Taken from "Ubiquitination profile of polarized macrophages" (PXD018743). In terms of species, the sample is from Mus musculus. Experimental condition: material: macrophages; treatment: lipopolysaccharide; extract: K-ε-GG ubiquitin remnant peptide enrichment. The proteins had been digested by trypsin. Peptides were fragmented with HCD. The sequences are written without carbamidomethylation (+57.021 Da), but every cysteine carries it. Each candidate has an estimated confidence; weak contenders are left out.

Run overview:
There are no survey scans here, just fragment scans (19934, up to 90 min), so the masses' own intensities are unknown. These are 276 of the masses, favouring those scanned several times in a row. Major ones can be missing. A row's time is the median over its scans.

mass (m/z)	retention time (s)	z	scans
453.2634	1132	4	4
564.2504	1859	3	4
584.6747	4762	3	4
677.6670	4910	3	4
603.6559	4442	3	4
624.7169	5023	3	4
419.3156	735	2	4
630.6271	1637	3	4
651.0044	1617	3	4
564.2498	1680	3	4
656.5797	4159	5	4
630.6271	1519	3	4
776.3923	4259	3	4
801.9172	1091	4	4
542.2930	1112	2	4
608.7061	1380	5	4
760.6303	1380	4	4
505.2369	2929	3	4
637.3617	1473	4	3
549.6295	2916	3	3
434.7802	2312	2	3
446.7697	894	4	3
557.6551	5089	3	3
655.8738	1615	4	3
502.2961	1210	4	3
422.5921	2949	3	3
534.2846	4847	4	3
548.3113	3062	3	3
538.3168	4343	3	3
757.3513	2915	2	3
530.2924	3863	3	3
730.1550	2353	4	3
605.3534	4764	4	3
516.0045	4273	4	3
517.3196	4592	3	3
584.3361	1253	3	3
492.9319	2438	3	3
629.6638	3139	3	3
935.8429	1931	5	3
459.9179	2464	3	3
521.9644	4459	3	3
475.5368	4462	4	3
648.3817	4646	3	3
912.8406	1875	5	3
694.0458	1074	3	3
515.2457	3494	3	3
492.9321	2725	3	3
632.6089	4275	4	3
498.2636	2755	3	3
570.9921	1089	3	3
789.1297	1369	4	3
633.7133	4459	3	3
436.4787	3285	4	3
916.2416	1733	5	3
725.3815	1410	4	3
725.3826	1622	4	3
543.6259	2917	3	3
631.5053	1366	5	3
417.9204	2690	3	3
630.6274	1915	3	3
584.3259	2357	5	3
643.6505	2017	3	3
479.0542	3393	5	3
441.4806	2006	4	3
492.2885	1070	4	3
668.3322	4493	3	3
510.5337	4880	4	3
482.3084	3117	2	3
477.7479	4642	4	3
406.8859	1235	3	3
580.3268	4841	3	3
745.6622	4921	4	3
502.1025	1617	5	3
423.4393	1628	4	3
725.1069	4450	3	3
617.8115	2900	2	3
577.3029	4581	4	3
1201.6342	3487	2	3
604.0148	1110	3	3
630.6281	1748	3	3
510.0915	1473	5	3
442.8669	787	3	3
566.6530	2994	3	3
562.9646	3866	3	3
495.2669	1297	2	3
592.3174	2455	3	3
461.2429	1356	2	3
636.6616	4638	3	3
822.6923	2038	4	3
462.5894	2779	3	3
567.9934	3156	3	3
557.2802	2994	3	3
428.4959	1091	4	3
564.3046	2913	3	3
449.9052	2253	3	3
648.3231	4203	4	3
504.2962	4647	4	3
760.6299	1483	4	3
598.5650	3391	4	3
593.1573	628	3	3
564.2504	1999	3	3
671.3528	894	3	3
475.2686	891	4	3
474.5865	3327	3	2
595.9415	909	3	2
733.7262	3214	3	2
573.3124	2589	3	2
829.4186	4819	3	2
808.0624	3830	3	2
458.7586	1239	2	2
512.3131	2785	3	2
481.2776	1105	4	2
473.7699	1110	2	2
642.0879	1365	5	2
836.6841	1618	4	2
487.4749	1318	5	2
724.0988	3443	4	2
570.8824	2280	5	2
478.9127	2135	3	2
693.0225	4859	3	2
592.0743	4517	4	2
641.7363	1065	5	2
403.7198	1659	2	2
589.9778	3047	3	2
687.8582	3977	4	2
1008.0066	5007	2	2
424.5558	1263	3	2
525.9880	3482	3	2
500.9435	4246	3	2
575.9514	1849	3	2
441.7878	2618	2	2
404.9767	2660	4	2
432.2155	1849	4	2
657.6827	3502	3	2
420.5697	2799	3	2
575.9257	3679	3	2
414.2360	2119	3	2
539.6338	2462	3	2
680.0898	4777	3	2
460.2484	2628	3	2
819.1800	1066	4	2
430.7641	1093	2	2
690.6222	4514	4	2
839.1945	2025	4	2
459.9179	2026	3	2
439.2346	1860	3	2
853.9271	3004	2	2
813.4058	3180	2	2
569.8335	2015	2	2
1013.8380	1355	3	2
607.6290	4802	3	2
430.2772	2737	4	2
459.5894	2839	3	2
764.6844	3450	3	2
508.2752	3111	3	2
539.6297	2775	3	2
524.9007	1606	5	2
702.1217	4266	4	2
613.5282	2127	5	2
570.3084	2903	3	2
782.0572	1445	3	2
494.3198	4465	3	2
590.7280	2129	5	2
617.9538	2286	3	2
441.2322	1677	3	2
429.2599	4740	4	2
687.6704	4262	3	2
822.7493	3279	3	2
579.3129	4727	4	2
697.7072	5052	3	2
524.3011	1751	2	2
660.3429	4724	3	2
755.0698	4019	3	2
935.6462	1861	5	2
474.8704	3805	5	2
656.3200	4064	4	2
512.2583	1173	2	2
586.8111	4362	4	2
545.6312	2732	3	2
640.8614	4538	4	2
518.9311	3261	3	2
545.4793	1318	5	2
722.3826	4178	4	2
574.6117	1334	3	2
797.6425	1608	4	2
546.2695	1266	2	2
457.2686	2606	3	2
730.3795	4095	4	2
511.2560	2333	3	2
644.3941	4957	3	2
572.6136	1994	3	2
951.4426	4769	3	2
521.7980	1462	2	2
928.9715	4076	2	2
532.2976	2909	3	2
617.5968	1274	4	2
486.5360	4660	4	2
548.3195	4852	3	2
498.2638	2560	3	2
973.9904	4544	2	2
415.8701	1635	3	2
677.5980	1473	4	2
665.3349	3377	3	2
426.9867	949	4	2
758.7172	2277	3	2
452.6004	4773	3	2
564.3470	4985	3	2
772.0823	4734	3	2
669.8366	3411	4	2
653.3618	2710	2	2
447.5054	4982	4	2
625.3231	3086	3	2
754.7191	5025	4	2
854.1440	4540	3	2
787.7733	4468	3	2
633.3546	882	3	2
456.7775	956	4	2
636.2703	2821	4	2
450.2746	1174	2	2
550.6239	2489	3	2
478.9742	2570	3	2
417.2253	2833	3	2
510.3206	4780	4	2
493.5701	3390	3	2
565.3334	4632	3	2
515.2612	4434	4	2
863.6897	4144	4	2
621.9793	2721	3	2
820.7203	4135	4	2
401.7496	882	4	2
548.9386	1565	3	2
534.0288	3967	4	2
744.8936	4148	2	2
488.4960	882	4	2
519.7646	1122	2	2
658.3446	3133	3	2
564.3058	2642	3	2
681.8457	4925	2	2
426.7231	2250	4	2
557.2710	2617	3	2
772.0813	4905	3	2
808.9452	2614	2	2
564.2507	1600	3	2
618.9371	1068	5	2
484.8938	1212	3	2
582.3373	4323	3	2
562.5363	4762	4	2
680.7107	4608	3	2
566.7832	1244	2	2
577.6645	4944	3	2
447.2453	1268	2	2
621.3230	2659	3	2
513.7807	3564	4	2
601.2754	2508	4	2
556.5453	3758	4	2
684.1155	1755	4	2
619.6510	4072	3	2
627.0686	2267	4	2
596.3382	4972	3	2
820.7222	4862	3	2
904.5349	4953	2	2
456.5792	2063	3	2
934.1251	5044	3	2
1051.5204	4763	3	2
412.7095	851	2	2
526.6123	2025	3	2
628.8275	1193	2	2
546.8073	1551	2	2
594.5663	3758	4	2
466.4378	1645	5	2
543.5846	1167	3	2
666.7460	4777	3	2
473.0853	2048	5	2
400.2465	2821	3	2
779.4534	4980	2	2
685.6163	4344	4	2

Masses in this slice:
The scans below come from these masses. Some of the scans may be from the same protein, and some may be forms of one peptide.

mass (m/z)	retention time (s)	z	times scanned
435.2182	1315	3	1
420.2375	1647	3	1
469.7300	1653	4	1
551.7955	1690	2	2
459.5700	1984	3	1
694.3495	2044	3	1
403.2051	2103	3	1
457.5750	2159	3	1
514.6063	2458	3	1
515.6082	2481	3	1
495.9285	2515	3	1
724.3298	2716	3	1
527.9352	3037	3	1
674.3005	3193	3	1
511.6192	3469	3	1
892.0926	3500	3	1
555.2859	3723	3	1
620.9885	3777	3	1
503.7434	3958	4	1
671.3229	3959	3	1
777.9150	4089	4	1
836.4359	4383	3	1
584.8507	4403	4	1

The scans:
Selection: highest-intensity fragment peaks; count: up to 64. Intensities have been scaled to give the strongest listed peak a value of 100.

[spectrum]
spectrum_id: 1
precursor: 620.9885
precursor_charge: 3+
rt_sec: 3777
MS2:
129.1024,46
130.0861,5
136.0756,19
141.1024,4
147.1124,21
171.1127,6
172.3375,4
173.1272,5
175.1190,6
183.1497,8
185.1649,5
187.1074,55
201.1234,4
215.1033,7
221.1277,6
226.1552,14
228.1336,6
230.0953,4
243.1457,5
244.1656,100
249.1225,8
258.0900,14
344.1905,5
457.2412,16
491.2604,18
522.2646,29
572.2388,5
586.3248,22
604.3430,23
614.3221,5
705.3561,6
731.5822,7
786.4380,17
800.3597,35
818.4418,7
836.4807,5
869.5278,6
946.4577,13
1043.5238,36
Assigned peaks: 147.11: y1, 244.17: y2, 586.32: y5, 786.44: y7, 946.46: y8, 1043.52: y9, 522.26: y9(2+), 215.10: b2, 457.24: b3, 705.36: b5, 818.44: b6, 129.10: y1-H2O, 130.09: y1-NH3, 226.16: y2-H2O, 187.11: a2, 173.13: TV-CO internal, 201.12: TV internal, 221.13: TF-CO internal, 228.13: NL internal, 230.10: PC-CO internal, 249.12: TF internal, 258.09: PC internal, 344.19: K[+114.0429]T internal, 491.26: K[+114.0429]TF internal, 604.34: K[+114.0429]TFL internal
Peptide: DVK[+114.0429]TFLPCTVNLDPK (confidence 99%)
From: Kinase D-interacting substrate of 220 kDa (Kidins220, E9Q9B7)

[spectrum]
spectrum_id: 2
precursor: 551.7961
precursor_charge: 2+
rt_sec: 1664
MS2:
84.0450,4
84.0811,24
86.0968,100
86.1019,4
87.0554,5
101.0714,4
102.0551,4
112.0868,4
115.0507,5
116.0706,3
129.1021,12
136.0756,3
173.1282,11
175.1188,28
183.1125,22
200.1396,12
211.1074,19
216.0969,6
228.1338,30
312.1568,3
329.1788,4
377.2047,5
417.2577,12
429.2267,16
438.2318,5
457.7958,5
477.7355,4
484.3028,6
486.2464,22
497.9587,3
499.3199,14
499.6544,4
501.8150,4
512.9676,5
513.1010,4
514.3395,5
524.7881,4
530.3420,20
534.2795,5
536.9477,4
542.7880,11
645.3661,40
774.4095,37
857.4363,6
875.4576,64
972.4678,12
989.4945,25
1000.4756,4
Assigned peaks: 175.12: y1, 417.26: y2, 530.34: y3, 645.37: y4, 774.41: y5, 875.46: y6, 438.23: y6(2+), 989.49: y7, 228.13: b2, 329.18: b3, 429.23: y6-H2O(2+), 972.47: y7-NH3, 486.25: y7-H2O(2+), 211.11: b2-NH3, 312.16: b3-NH3, 200.14: a2, 542.79: prec-H2O(2+), 216.10: NT internal, 84.05: immonium E-H2O, 86.10: immonium L/I, 87.06: immonium N, 102.06: immonium E, 112.09: immonium R-NH3
Peptide: LNTEDIK[+114.0429]R (confidence 99%)
From: ATP-citrate synthase (Acly, Q91V92)

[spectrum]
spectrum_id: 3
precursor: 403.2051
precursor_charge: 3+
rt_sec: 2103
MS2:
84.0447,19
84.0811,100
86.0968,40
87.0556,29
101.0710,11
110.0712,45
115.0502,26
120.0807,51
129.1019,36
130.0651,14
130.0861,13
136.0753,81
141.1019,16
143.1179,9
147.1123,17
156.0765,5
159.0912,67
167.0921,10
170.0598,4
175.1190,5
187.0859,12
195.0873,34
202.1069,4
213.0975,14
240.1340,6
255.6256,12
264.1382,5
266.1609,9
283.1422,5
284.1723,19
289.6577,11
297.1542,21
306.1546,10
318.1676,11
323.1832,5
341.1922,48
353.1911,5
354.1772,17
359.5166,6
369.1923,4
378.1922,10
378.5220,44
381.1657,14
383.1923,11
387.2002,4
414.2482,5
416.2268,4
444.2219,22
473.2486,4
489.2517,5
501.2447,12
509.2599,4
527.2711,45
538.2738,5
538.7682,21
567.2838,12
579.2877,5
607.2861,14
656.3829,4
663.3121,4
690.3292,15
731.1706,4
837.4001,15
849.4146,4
Assigned peaks: 147.11: y1, 284.17: y2, 341.19: y3, 527.27: y4, 264.14: y4(2+), 690.33: y5, 837.40: y6, 129.10: y1-H2O, 130.09: y1-NH3, 266.16: y2-H2O, 323.18: y3-H2O, 509.26: y4-H2O, 255.63: y4-NH3(2+), 353.19: b2-H2O, 354.18: b2-NH3, 501.24: b3-NH3, 101.07: a1, 167.09: GH-CO internal, 195.09: GH internal, 381.17: WGH internal, 84.04: immonium Q-NH3, 84.08: immonium K-NH3, 110.07: immonium H, 120.08: immonium F, 136.08: immonium Y, 159.09: immonium W
Peptide: QK[+114.0429]FYWGHK (confidence 99%)
From: ATP-citrate synthase (Acly, Q91V92)

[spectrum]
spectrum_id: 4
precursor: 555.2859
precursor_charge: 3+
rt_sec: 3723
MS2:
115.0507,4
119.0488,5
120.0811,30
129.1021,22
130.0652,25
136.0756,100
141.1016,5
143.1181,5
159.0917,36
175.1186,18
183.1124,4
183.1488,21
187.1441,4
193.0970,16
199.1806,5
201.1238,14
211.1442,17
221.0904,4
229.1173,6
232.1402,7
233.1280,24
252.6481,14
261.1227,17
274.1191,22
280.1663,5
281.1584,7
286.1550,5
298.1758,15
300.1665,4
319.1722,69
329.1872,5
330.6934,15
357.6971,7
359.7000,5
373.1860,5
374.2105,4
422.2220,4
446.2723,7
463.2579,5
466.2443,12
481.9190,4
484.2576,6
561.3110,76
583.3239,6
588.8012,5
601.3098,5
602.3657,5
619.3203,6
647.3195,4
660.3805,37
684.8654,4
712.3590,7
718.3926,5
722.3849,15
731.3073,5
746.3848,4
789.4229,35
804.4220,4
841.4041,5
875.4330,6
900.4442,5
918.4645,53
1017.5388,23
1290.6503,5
Assigned peaks: 175.12: y1, 232.14: y2, 319.17: y3, 561.31: y4, 281.16: y4(2+), 660.38: y5, 330.69: y5(2+), 789.42: y6, 918.46: y7, 1017.54: y8, 1290.65: y10, 261.12: b2, 374.21: b3, 647.32: b5, 746.38: b6, 875.43: b7, 900.44: y7-H2O, 233.13: a2, 619.32: a5, 718.39: a6, 183.11: LS-H2O internal, 183.15: PL-CO internal, 201.12: LS internal, 211.14: PL internal, 229.12: VE internal, 274.12: SW internal, 280.17: PLS-H2O internal, 286.16: WV internal, 298.18: PLS internal, 373.19: SWV internal, 484.26: PLSW internal, 583.32: PLSWV internal, 136.08: immonium Y, 159.09: immonium W
Peptide: YPLSWVEEVK[+114.0429]SGR (confidence 99%)
From: Molybdenum cofactor sulfurase (Mocos, Q14CH1)

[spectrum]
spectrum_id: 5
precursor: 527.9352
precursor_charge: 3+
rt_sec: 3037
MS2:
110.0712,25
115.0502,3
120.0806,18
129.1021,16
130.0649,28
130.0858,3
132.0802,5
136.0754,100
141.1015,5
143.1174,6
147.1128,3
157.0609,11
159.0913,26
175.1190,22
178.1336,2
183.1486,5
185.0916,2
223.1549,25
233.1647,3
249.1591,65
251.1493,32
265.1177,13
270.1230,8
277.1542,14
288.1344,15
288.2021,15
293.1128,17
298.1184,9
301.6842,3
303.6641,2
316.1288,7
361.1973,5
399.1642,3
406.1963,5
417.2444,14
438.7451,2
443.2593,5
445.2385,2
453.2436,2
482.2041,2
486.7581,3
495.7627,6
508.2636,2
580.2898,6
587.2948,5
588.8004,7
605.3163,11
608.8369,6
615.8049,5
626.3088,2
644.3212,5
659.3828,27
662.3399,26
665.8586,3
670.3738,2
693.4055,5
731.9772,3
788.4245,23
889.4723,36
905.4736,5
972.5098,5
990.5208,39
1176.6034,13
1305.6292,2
Assigned peaks: 175.12: y1, 288.20: y2, 417.24: y3, 659.38: y4, 788.42: y5, 889.47: y6, 445.24: y6(2+), 990.52: y7, 495.76: y7(2+), 1176.60: y8, 588.80: y8(2+), 1305.63: y9, 277.15: b2, 406.20: b3, 972.51: y7-H2O, 486.76: y7-H2O(2+), 580.29: y8-NH3(2+), 644.32: y9-H2O(2+), 249.16: a2, 265.12: YE-CO internal, 270.12: WT-H2O internal, 288.13: WT internal, 293.11: YE internal, 298.12: EW-H2O internal, 316.13: EW internal, 136.08: immonium Y, 159.09: immonium W
Peptide: LYEWTTEK[+114.0429]ELR (confidence 99%)
From: DNA damage-binding protein 1 (Ddb1, Q3U1J4)

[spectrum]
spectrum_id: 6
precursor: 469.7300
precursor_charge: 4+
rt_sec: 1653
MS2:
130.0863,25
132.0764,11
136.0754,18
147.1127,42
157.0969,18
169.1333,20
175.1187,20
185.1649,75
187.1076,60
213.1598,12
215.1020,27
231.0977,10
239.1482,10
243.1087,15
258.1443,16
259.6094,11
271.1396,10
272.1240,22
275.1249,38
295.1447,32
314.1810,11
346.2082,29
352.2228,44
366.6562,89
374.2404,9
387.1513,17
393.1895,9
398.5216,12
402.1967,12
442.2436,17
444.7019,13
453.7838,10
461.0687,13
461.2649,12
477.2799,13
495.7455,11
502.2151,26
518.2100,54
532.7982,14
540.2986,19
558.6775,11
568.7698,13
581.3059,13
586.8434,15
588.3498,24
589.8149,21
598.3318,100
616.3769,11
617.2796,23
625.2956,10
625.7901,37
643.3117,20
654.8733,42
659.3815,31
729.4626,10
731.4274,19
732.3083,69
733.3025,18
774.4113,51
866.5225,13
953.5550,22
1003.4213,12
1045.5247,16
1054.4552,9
Assigned peaks: 147.11: y1, 346.21: y3, 588.35: y4, 659.38: y5, 774.41: y6, 1045.52: y9, 275.12: b2, 231.10: b4(2+), 518.21: b5, 259.61: b5(2+), 617.28: b6, 732.31: b7, 366.66: b7(2+), 444.70: b9(2+), 1003.42: b10, 502.22: b10(2+), 130.09: y1-NH3, 258.14: y2-NH3, 272.12: GVD internal, 387.15: DVGD internal, 442.24: K[+114.0429]AQ internal
Peptide: HHEGGVDVGDVDAK[+114.0429]AQK (confidence 99%)
From: ATP-citrate synthase (Acly, Q91V92)

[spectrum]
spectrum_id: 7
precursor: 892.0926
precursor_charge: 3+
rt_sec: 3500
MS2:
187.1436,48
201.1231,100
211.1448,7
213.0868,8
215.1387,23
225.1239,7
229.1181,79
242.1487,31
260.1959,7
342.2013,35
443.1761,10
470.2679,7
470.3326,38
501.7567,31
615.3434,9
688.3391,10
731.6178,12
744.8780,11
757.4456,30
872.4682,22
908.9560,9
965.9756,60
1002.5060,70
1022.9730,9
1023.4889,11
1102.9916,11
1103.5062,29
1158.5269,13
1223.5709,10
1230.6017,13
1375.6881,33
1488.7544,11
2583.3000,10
Assigned peaks: 260.20: y2, 187.14: y3(2+), 470.33: y4, 757.45: y7, 872.47: y8, 1375.69: y11, 688.34: y11(2+), 1488.75: y12, 744.88: y12(2+), 965.98: y16(2+), 1223.57: y20(2+), 229.12: b2, 342.20: b3, 470.27: b4, 1102.99: b18(2+), 1158.53: y19-NH3(2+), 201.12: a2, 211.14: PL internal, 213.09: PD internal, 242.15: LQ internal, 443.18: PDTE internal
Peptide: DILQCNPDTEICTK[+114.0429]DGETPLIK (confidence 99%)
From: Kinase D-interacting substrate of 220 kDa (Kidins220, E9Q9B7)

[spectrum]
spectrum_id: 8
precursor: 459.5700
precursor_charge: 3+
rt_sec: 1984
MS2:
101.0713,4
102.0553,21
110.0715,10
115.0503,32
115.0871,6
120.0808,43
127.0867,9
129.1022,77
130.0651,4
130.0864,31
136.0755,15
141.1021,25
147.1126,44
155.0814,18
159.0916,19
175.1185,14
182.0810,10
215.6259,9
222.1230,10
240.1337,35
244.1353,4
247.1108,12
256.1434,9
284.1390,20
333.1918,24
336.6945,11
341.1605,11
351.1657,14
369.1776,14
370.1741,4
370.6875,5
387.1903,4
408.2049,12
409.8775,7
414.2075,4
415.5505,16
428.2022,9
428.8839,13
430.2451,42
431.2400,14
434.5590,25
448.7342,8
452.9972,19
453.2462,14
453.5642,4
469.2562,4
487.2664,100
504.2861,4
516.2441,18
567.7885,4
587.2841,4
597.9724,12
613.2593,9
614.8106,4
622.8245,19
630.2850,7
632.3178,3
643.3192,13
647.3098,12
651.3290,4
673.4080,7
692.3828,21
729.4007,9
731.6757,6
Assigned peaks: 147.11: y1, 333.19: y2, 430.25: y3, 215.63: y3(2+), 487.27: y4, 244.14: y4(2+), 729.40: y5, 387.19: b3, 129.10: y1-H2O, 130.09: y1-NH3, 469.26: y4-H2O, 240.13: b2-H2O, 369.18: b3-H2O, 516.24: b4-H2O, 630.29: b5-H2O, 102.06: a1, 453.56: prec-H2O(3+), 127.09: GP-CO internal, 155.08: GP internal, 256.14: PW-CO internal, 284.14: PW internal, 341.16: GPW internal, 414.21: NK[+114.0429]G internal, 120.08: immonium F, 159.09: immonium W
Peptide: EKEFNK[+114.0429]GPWK (confidence 99%)
From: DNA damage-binding protein 1 (Ddb1, Q3U1J4)

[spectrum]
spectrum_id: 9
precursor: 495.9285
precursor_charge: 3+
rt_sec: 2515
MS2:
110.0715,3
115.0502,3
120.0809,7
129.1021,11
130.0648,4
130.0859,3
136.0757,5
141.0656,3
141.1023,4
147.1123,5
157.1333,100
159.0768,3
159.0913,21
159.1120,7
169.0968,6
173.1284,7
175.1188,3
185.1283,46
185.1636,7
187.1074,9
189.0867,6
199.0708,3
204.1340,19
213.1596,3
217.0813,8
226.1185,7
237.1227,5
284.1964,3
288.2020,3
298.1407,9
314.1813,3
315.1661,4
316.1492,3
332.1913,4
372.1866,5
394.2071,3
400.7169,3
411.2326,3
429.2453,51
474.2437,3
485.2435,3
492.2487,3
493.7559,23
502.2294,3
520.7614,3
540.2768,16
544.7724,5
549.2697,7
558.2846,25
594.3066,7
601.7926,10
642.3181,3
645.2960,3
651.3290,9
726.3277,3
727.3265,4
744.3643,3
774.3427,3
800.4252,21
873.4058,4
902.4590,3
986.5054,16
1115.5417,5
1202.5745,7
Assigned peaks: 147.11: y1, 204.13: y2, 332.19: y3, 429.25: y4, 558.28: y5, 800.43: y6, 400.72: y6(2+), 986.51: y7, 493.76: y7(2+), 1115.54: y8, 1202.57: y9, 601.79: y9(2+), 651.33: y10(2+), 185.13: b2, 284.20: b3, 129.10: y1-H2O, 130.09: y1-NH3, 187.11: y2-NH3, 314.18: y3-H2O, 315.17: y3-NH3, 411.23: y4-H2O, 540.28: y5-H2O, 485.24: y7-NH3(2+), 549.27: y8-H2O(2+), 642.32: y10-H2O(2+), 157.13: a2, 185.16: LV-CO internal, 189.09: SE-CO internal, 199.07: SE-H2O internal, 213.16: LV internal, 217.08: SE internal, 226.12: PQ internal, 298.14: VSE-H2O internal, 316.15: VSE internal, 372.19: K[+114.0429]E internal, 502.23: VSEW internal, 645.30: SEWK[+114.0429] internal, 159.09: immonium W
Peptide: ALVSEWK[+114.0429]EPQGK (confidence 99%)
From: DNA damage-binding protein 1 (Ddb1, Q3U1J4)

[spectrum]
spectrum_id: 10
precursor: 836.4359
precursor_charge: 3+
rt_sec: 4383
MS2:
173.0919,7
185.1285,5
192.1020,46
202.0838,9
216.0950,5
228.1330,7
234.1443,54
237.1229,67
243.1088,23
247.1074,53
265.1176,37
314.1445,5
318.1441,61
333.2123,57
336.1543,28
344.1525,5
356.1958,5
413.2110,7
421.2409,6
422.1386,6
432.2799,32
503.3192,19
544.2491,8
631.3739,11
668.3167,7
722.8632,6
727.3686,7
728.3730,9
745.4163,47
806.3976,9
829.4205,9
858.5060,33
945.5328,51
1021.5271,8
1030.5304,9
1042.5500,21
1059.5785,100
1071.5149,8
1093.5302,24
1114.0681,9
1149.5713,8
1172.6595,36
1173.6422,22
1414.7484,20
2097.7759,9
Assigned peaks: 234.14: y2, 333.21: y3, 432.28: y4, 503.32: y5, 631.37: y6, 745.42: y7, 858.51: y8, 945.53: y9, 1059.58: y10, 1172.66: y11, 1414.75: y13, 265.12: b2, 336.15: b3, 806.40: b6, 1093.53: b8, 668.32: b10(2+), 421.24: y8-NH3(2+), 1042.55: y10-NH3, 1021.53: y17-NH3(2+), 247.11: b2-H2O, 318.14: b3-H2O, 237.12: a2, 173.09: TA internal, 185.13: AL internal, 216.10: TN internal, 228.13: LN internal, 243.11: NQ internal, 314.14: NQA internal, 344.15: TNQ internal, 413.21: NQAV internal, 544.25: DK[+114.0429]W internal
Peptide: YTALDK[+114.0429]WTNQLNSLNQAVVSK (confidence 99%)
From: COP9 signalosome complex subunit 2 (Cops2, P61202)

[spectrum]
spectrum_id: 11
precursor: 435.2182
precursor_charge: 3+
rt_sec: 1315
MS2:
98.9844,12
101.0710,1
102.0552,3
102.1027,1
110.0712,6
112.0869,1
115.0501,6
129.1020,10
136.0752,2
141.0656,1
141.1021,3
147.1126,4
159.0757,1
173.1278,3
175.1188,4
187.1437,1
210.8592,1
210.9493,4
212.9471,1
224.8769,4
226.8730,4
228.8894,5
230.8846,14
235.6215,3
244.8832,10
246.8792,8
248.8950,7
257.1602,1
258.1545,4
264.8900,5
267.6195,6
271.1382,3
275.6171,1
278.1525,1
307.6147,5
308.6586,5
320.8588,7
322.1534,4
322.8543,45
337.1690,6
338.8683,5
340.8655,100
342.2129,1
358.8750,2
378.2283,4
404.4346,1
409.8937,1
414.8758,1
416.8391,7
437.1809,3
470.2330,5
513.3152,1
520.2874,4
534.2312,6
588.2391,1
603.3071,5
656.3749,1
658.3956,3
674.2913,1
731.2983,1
Assigned peaks: 175.12: y1, 322.15: y2, 437.18: y3, 534.23: y4, 267.62: y4(2+), 342.21: b2, 656.37: b5, 258.15: y2-CH4SO, 470.23: y4-CH4SO, 235.62: y4-CH4SO(2+), 112.09: immonium R-NH3
Peptide: VK[+114.0429]SINNPDM[+15.9949]R (confidence 90%)
From: ATP-citrate synthase (Acly, Q91V92)

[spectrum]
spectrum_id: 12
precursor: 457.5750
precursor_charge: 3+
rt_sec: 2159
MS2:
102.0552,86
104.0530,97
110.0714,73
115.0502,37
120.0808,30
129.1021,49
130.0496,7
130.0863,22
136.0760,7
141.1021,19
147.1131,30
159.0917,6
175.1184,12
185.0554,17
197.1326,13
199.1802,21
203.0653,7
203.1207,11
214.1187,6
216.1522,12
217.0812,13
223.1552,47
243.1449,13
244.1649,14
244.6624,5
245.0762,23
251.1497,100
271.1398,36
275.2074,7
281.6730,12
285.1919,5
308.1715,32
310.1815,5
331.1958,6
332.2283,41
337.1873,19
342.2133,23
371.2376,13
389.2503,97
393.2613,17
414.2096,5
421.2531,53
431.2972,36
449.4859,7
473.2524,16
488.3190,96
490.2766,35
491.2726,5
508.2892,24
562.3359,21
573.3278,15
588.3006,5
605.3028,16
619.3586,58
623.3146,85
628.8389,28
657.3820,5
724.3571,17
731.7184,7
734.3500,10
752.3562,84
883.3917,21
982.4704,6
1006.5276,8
Assigned peaks: 147.11: y1, 389.25: y2, 488.32: y3, 244.66: y3(2+), 619.36: y4, 310.18: y4(2+), 251.15: b2, 308.17: b3, 421.25: b4, 508.29: b5, 623.31: b6, 752.36: b7, 883.39: b8, 982.47: b9, 129.10: y1-H2O, 130.09: y1-NH3, 371.24: y2-H2O, 490.28: b5-H2O, 605.30: b6-H2O, 734.35: b7-H2O, 223.16: a2, 393.26: a4, 724.36: a7, 185.06: SD-H2O internal, 203.07: SD internal, 217.08: DE-CO internal, 245.08: DE internal, 342.21: VK[+114.0429] internal, 473.25: MVK[+114.0429] internal, 102.06: immonium E, 104.05: immonium M, 110.07: immonium H
Peptide: HLGLSDEMVK[+114.0429]K (confidence 99%)
From: Molybdenum cofactor sulfurase (Mocos, Q14CH1)

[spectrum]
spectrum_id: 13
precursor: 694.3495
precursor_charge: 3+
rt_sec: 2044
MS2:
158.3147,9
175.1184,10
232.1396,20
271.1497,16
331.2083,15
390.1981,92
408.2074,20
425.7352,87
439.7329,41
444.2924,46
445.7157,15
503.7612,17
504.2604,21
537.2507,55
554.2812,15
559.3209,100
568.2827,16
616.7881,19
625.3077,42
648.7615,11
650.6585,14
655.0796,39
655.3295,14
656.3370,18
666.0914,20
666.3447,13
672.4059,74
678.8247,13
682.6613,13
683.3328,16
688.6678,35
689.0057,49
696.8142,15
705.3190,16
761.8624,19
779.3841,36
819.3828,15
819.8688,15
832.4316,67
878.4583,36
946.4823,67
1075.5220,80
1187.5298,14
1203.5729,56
Assigned peaks: 175.12: y1, 232.14: y2, 331.21: y3, 444.29: y4, 559.32: y5, 672.41: y6, 832.43: y7, 946.48: y8, 1075.52: y9, 1203.57: y10, 656.34: y15(3+), 271.15: b2, 408.21: b3, 537.25: b4, 779.38: b5, 390.20: b5(2+), 878.46: b6, 439.73: b6(2+), 503.76: b7(2+), 568.28: b8(2+), 625.31: b9(2+), 705.32: b10(2+), 761.86: b11(2+), 819.38: b12(2+), 616.79: b9-NH3(2+), 696.81: b10-NH3(2+), 688.67: prec-NH3(3+), 504.26: b7(2+) isotope, 689.01: prec-NH3(3+) isotope
Peptide: NRHEK[+114.0429]VQENCIDLVGR (confidence 99%)
From: Splicing factor 3B subunit 1 (Sf3b1, Q99NB9)

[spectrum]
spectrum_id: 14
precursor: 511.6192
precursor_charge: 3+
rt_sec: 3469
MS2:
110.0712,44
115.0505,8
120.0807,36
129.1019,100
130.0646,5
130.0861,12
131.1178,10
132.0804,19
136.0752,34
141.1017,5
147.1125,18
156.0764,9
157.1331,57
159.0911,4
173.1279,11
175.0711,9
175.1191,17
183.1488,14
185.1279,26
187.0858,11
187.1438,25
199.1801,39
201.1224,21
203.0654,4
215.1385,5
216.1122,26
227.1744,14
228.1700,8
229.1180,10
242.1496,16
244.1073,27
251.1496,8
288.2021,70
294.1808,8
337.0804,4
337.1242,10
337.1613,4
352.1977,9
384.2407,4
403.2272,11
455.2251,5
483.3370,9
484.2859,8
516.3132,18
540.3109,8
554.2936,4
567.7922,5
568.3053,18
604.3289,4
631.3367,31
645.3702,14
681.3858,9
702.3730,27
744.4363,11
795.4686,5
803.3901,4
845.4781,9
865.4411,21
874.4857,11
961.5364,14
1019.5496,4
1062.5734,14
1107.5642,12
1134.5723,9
Assigned peaks: 175.12: y1, 288.20: y2, 403.23: y3, 516.31: y4, 631.34: y5, 702.37: y6, 865.44: y7, 1107.56: y8, 554.29: y8(2+), 185.13: b2, 157.13: a2, 484.29: LQK[+114.0429] internal, 136.08: immonium Y
Peptide: ALLQK[+114.0429]YADIDIR (confidence 99%)
From: Kinase D-interacting substrate of 220 kDa (Kidins220, E9Q9B7)

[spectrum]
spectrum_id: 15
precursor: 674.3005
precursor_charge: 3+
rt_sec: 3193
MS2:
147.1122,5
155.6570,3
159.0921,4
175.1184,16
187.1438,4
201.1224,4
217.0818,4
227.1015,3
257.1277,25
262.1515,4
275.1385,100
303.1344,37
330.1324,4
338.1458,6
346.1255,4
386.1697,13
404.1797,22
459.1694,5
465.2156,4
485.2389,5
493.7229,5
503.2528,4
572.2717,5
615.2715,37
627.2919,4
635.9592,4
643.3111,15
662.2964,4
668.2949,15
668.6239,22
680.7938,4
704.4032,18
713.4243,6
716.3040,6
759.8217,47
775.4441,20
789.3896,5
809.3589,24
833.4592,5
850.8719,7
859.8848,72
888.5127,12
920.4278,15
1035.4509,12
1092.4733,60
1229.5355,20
Assigned peaks: none made
Peptide: unassigned

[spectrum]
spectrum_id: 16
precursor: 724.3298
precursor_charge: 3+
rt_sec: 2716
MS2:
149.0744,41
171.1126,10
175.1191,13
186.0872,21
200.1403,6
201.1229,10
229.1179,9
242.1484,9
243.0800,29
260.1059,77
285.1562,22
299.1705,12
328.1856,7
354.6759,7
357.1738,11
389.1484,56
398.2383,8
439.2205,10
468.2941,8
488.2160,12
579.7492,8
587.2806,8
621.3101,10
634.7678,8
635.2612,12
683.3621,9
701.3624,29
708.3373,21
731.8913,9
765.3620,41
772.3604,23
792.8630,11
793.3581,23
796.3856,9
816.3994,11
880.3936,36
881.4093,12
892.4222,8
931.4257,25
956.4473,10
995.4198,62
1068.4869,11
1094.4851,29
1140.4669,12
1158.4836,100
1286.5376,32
Assigned peaks: 175.12: y1, 621.31: y4, 708.34: y5, 354.68: y5(2+), 765.36: y6, 880.39: y7, 995.42: y8, 1158.48: y9, 579.75: y9(2+), 1286.54: y10, 792.86: y13(2+), 956.45: y16(2+), 260.11: b2, 389.15: b3, 488.22: b4, 587.28: b5, 772.36: b7, 816.40: y7-CH4SO, 931.43: y8-CH4SO, 1094.49: y9-CH4SO, 1140.47: y9-H2O, 634.77: y10-H2O(2+), 635.26: y10-NH3(2+), 243.08: b2-NH3, 171.11: VA internal, 186.09: AN internal, 201.12: EV-CO internal, 229.12: EV internal, 242.15: LQ internal, 285.16: VAN internal, 299.17: ANL internal, 328.19: EVV internal, 357.17: QEV internal, 398.24: VANL internal
Peptide: MQEVVANLQYDDGSGM[+15.9949]K[+114.0429]R (confidence 99%)
From: DNA damage-binding protein 1 (Ddb1, Q3U1J4)

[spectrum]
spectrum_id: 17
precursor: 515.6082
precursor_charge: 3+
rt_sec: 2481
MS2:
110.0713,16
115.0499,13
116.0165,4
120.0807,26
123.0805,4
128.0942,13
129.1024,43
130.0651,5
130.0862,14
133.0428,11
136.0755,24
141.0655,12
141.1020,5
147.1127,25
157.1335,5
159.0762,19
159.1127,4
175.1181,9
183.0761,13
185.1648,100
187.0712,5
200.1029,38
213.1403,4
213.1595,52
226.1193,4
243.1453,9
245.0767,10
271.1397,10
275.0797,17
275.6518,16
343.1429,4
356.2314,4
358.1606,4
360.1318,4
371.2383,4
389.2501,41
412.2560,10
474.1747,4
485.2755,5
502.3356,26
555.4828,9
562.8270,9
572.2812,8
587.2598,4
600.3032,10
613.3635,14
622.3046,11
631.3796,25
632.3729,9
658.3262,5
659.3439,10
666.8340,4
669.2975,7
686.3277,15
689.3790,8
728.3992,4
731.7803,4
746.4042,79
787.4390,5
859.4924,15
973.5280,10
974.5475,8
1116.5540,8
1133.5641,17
Assigned peaks: 147.11: y1, 389.25: y2, 502.34: y3, 631.38: y4, 746.40: y5, 859.49: y6, 973.53: y7, 1133.56: y8, 666.83: y10(2+), 213.16: b2, 412.26: b4, 572.28: b5, 686.33: b6, 129.10: y1-H2O, 130.09: y1-NH3, 371.24: y2-H2O, 613.36: y4-H2O, 728.40: y5-H2O, 622.30: y9-H2O(2+), 658.33: y10-NH3(2+), 669.30: b6-NH3, 185.16: a2, 200.10: AQ internal, 245.08: DE internal, 275.08: CN internal, 356.23: LK[+114.0429] internal, 358.16: IDE internal, 360.13: AQC internal, 474.17: AQCN internal, 485.28: ELK[+114.0429] internal, 600.30: DELK[+114.0429] internal, 133.04: immonium C(cam)
Peptide: VLAQCNIDELK[+114.0429]K (confidence 99%)
From: Kinase D-interacting substrate of 220 kDa (Kidins220, E9Q9B7)

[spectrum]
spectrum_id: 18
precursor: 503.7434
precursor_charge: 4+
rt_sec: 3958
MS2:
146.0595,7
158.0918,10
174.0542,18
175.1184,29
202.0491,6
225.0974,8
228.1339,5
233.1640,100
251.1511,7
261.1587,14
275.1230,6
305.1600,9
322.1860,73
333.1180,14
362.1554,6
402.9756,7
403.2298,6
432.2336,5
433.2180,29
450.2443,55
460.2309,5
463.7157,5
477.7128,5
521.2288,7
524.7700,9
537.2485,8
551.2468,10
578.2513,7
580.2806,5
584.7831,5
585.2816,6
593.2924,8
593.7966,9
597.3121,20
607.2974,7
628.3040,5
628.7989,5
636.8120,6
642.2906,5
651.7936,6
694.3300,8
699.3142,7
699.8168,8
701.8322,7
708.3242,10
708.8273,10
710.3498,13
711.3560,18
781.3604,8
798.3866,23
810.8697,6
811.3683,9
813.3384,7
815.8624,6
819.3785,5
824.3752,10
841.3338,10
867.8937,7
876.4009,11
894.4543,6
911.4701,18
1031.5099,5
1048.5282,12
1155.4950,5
Assigned peaks: 175.12: y1, 322.19: y2, 450.24: y3, 597.31: y4, 711.36: y5, 798.39: y6, 911.47: y7, 1048.53: y8, 524.77: y8(2+), 593.29: y9(2+), 636.81: y10(2+), 710.35: y11(2+), 819.38: y12(2+), 876.40: y13(2+), 261.16: b2, 551.25: b8(2+), 708.32: b11(2+), 158.09: y1-NH3, 305.16: y2-NH3, 432.23: y3-H2O, 433.22: y3-NH3, 580.28: y4-NH3, 694.33: y5-NH3, 781.36: y6-NH3, 1031.51: y8-NH3, 584.78: y9-NH3(2+), 628.30: y10-NH3(2+), 701.83: y11-NH3(2+), 810.87: y12-NH3(2+), 867.89: y13-NH3(2+), 699.31: b11-H2O(2+), 699.82: b11-NH3(2+), 233.16: a2, 225.10: SH internal, 228.13: IN internal, 251.15: HL internal, 275.12: HH internal, 333.12: NW[+31.9898] internal, 362.16: SHH internal, 585.28: y9-NH3(2+) isotope, 593.80: y9(2+) isotope, 708.83: b11(2+) isotope, 811.37: y12-NH3(2+) isotope
Peptide: FINW[+31.9898]FSHHLSNFQFR (confidence 90%)
From: Nuclear cap-binding protein subunit 1 (Ncbp1, Q3UYV9)

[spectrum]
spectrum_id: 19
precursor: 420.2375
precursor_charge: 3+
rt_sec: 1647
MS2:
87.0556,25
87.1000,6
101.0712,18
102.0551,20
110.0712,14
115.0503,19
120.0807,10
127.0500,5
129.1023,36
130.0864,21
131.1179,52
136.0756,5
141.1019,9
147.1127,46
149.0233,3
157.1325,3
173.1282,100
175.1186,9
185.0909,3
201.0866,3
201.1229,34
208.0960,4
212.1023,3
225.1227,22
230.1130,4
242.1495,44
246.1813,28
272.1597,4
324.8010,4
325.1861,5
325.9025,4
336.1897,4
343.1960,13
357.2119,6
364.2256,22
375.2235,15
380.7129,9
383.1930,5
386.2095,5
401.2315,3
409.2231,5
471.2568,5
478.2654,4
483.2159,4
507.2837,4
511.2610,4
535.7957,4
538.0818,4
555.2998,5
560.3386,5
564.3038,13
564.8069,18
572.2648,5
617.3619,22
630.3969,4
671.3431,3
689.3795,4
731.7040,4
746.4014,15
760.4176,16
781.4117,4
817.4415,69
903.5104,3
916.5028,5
Assigned peaks: 147.11: y1, 246.18: y2, 375.22: y3, 617.36: y4, 746.40: y5, 817.44: y6, 409.22: y6(2+), 916.50: y7, 242.15: b2, 343.20: b3, 129.10: y1-H2O, 130.09: y1-NH3, 357.21: y3-H2O, 564.30: y9-H2O(2+), 225.12: b2-NH3, 325.19: b3-H2O, 272.16: TVA internal, 471.26: K[+114.0429]EV internal, 572.26: AEK[+114.0429]E internal, 101.07: immonium Q, 102.06: immonium E, 564.81: y9-H2O(2+) isotope
Peptide: LQTVAEK[+114.0429]EVK (confidence 99%)
From: DNA damage-binding protein 1 (Ddb1, Q3U1J4)

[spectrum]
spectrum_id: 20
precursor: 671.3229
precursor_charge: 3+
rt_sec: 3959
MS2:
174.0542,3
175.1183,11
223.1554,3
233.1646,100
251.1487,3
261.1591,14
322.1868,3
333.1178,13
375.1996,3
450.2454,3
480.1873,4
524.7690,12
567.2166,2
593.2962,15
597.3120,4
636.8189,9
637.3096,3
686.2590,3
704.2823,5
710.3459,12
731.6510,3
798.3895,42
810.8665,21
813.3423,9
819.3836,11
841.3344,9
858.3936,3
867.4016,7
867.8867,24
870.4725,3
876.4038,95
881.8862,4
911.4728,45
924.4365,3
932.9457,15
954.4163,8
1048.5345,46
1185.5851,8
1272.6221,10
The same neutral mass as scan 18, at another charge and at about the same time. Recurring here: that scan's y7, y8, y8(2+), y9(2+), y10(2+), y11(2+), y12(2+) and y13(2+).
Assigned peaks: 175.12: y1, 322.19: y2, 450.25: y3, 597.31: y4, 798.39: y6, 911.47: y7, 1048.53: y8, 524.77: y8(2+), 1185.59: y9, 593.30: y9(2+), 1272.62: y10, 636.82: y10(2+), 710.35: y11(2+), 819.38: y12(2+), 876.40: y13(2+), 932.95: y14(2+), 261.16: b2, 375.20: b3, 810.87: y12-NH3(2+), 867.40: y13-H2O(2+), 867.89: y13-NH3(2+), 924.44: y14-NH3(2+), 233.16: a2, 223.16: HL-CO internal, 251.15: HL internal, 333.12: NW[+31.9898] internal, 480.19: NW[+31.9898]F internal, 567.22: NW[+31.9898]FS internal
Peptide: FINW[+31.9898]FSHHLSNFQFR (confidence 90%)
From: Nuclear cap-binding protein subunit 1 (Ncbp1, Q3UYV9)

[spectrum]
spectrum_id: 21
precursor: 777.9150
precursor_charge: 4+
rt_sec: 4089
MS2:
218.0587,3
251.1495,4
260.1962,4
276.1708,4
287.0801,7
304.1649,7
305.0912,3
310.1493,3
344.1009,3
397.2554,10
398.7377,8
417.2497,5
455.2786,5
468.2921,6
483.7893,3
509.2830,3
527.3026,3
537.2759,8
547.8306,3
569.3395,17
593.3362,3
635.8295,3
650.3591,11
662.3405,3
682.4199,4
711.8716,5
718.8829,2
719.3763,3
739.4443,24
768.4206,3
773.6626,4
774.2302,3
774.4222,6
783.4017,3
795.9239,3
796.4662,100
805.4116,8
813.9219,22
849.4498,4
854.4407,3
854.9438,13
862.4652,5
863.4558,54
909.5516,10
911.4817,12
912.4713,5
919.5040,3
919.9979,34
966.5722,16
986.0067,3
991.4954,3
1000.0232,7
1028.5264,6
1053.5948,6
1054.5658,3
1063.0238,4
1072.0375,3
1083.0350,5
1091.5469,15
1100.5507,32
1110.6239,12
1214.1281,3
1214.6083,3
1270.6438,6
Assigned peaks: none made
Peptide: no confident match

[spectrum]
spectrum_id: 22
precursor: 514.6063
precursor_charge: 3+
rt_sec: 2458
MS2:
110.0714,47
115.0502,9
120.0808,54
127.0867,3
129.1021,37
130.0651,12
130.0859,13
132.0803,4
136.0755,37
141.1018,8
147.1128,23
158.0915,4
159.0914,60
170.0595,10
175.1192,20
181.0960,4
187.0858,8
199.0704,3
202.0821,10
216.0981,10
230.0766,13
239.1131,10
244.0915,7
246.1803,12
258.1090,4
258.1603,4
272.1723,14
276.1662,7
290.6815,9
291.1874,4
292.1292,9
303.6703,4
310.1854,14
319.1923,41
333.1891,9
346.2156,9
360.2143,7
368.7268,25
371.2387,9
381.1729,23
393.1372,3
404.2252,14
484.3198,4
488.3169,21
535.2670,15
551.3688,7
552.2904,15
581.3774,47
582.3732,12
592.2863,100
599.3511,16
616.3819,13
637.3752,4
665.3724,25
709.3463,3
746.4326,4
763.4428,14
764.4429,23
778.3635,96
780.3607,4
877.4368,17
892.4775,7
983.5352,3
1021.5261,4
Assigned peaks: 175.12: y1, 276.17: y2, 404.23: y3, 535.27: y4, 592.29: y5, 778.36: y6, 877.44: y7, 239.11: b2, 552.29: b4, 665.37: b5, 333.19: b5(2+), 764.44: b6, 158.09: y1-NH3, 258.16: y2-H2O, 381.17: y6-NH3(2+), 746.43: b6-H2O, 637.38: a5, 110.07: immonium H, 159.09: immonium W
Peptide: HTK[+114.0429]AIVWGMQTR (confidence 99%)
From: ATP-citrate synthase (Acly, Q91V92)

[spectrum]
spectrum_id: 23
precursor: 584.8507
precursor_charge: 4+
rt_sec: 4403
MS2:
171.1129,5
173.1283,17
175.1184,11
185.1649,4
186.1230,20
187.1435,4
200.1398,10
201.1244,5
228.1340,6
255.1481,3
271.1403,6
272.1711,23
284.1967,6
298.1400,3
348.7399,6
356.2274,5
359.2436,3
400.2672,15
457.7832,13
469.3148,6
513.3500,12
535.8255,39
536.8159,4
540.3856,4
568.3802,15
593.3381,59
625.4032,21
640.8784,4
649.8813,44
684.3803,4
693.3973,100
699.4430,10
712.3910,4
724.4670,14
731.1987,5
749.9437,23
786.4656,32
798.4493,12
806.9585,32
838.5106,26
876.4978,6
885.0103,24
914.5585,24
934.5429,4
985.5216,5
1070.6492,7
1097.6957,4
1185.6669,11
Assigned peaks: 175.12: y1, 272.17: y2, 400.27: y3, 513.35: y4, 699.44: y5, 786.47: y6, 914.56: y7, 457.78: y7(2+), 1070.65: y9, 535.83: y9(2+), 1185.67: y10, 593.34: y10(2+), 649.88: y11(2+), 693.40: y12(2+), 749.94: y13(2+), 806.96: y14(2+), 885.01: y16(2+), 934.54: y17(2+), 186.12: b2, 356.23: b4, 469.31: b5, 568.38: b6, 625.40: b7, 724.47: b8, 838.51: b9, 255.15: y2-NH3, 640.88: y11-H2O(2+), 684.38: y12-H2O(2+), 798.45: y14-NH3(2+), 876.50: y16-NH3(2+), 540.39: a6, 171.11: LG internal, 173.13: LS-CO internal, 200.14: NL-CO internal, 201.12: LS internal, 228.13: NL internal, 271.14: GVN internal, 284.20: LGL internal
Peptide: GKLGLVGVNLSLDGVKSWLKPR (confidence 99%)
From: ATP-citrate synthase (Acly, Q91V92)

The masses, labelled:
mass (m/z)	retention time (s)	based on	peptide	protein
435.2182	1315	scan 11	VK[+114.0429]SINNPDM[+15.9949]R	Acly
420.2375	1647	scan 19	LQTVAEK[+114.0429]EVK	Ddb1
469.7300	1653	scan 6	HHEGGVDVGDVDAK[+114.0429]AQK	Acly
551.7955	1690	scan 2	LNTEDIK[+114.0429]R	Acly
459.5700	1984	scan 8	EKEFNK[+114.0429]GPWK	Ddb1
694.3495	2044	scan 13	NRHEK[+114.0429]VQENCIDLVGR	Sf3b1
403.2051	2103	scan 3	QK[+114.0429]FYWGHK	Acly
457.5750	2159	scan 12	HLGLSDEMVK[+114.0429]K	Mocos
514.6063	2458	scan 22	HTK[+114.0429]AIVWGMQTR	Acly
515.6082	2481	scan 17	VLAQCNIDELK[+114.0429]K	Kidins220
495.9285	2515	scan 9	ALVSEWK[+114.0429]EPQGK	Ddb1
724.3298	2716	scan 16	MQEVVANLQYDDGSGM[+15.9949]K[+114.0429]R	Ddb1
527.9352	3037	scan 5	LYEWTTEK[+114.0429]ELR	Ddb1
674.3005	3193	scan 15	no label	-
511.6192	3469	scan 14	ALLQK[+114.0429]YADIDIR	Kidins220
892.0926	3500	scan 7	DILQCNPDTEICTK[+114.0429]DGETPLIK	Kidins220
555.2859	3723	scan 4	YPLSWVEEVK[+114.0429]SGR	Mocos
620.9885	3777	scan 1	DVK[+114.0429]TFLPCTVNLDPK	Kidins220
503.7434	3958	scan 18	FINW[+31.9898]FSHHLSNFQFR	Ncbp1
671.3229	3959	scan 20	FINW[+31.9898]FSHHLSNFQFR	Ncbp1
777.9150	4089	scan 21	no label	-
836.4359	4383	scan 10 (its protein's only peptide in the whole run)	YTALDK[+114.0429]WTNQLNSLNQAVVSK	Cops2 (rests on one peptide)
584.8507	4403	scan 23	GKLGLVGVNLSLDGVKSWLKPR	Acly

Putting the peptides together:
- Scans 1, 7, 14 and 17: 4 peptides of Kinase D-interacting substrate of 220 kDa (Kidins220, E9Q9B7). These scans cover residues 287-298, 320-341, 1043-1057 and 1269-1280 of its 1793 residues.
- Scans 2, 3, 6, 11, 22 and 23: 6 peptides of ATP-citrate synthase (Acly, Q91V92). These scans cover residues 67-88, 135-151, 160-167, 486-497, 529-536 and 967-976 of its 1091 residues.
- Scans 4 and 12: 2 peptides of Molybdenum cofactor sulfurase (Mocos, Q14CH1). These scans cover residues 211-223 and 432-442 of its 862 residues.
- Scans 5, 8, 9, 16 and 19: 5 peptides of DNA damage-binding protein 1 (Ddb1, Q3U1J4). These scans cover residues 199-208, 485-496, 858-867, 890-900 and 1105-1122 of its 1140 residues.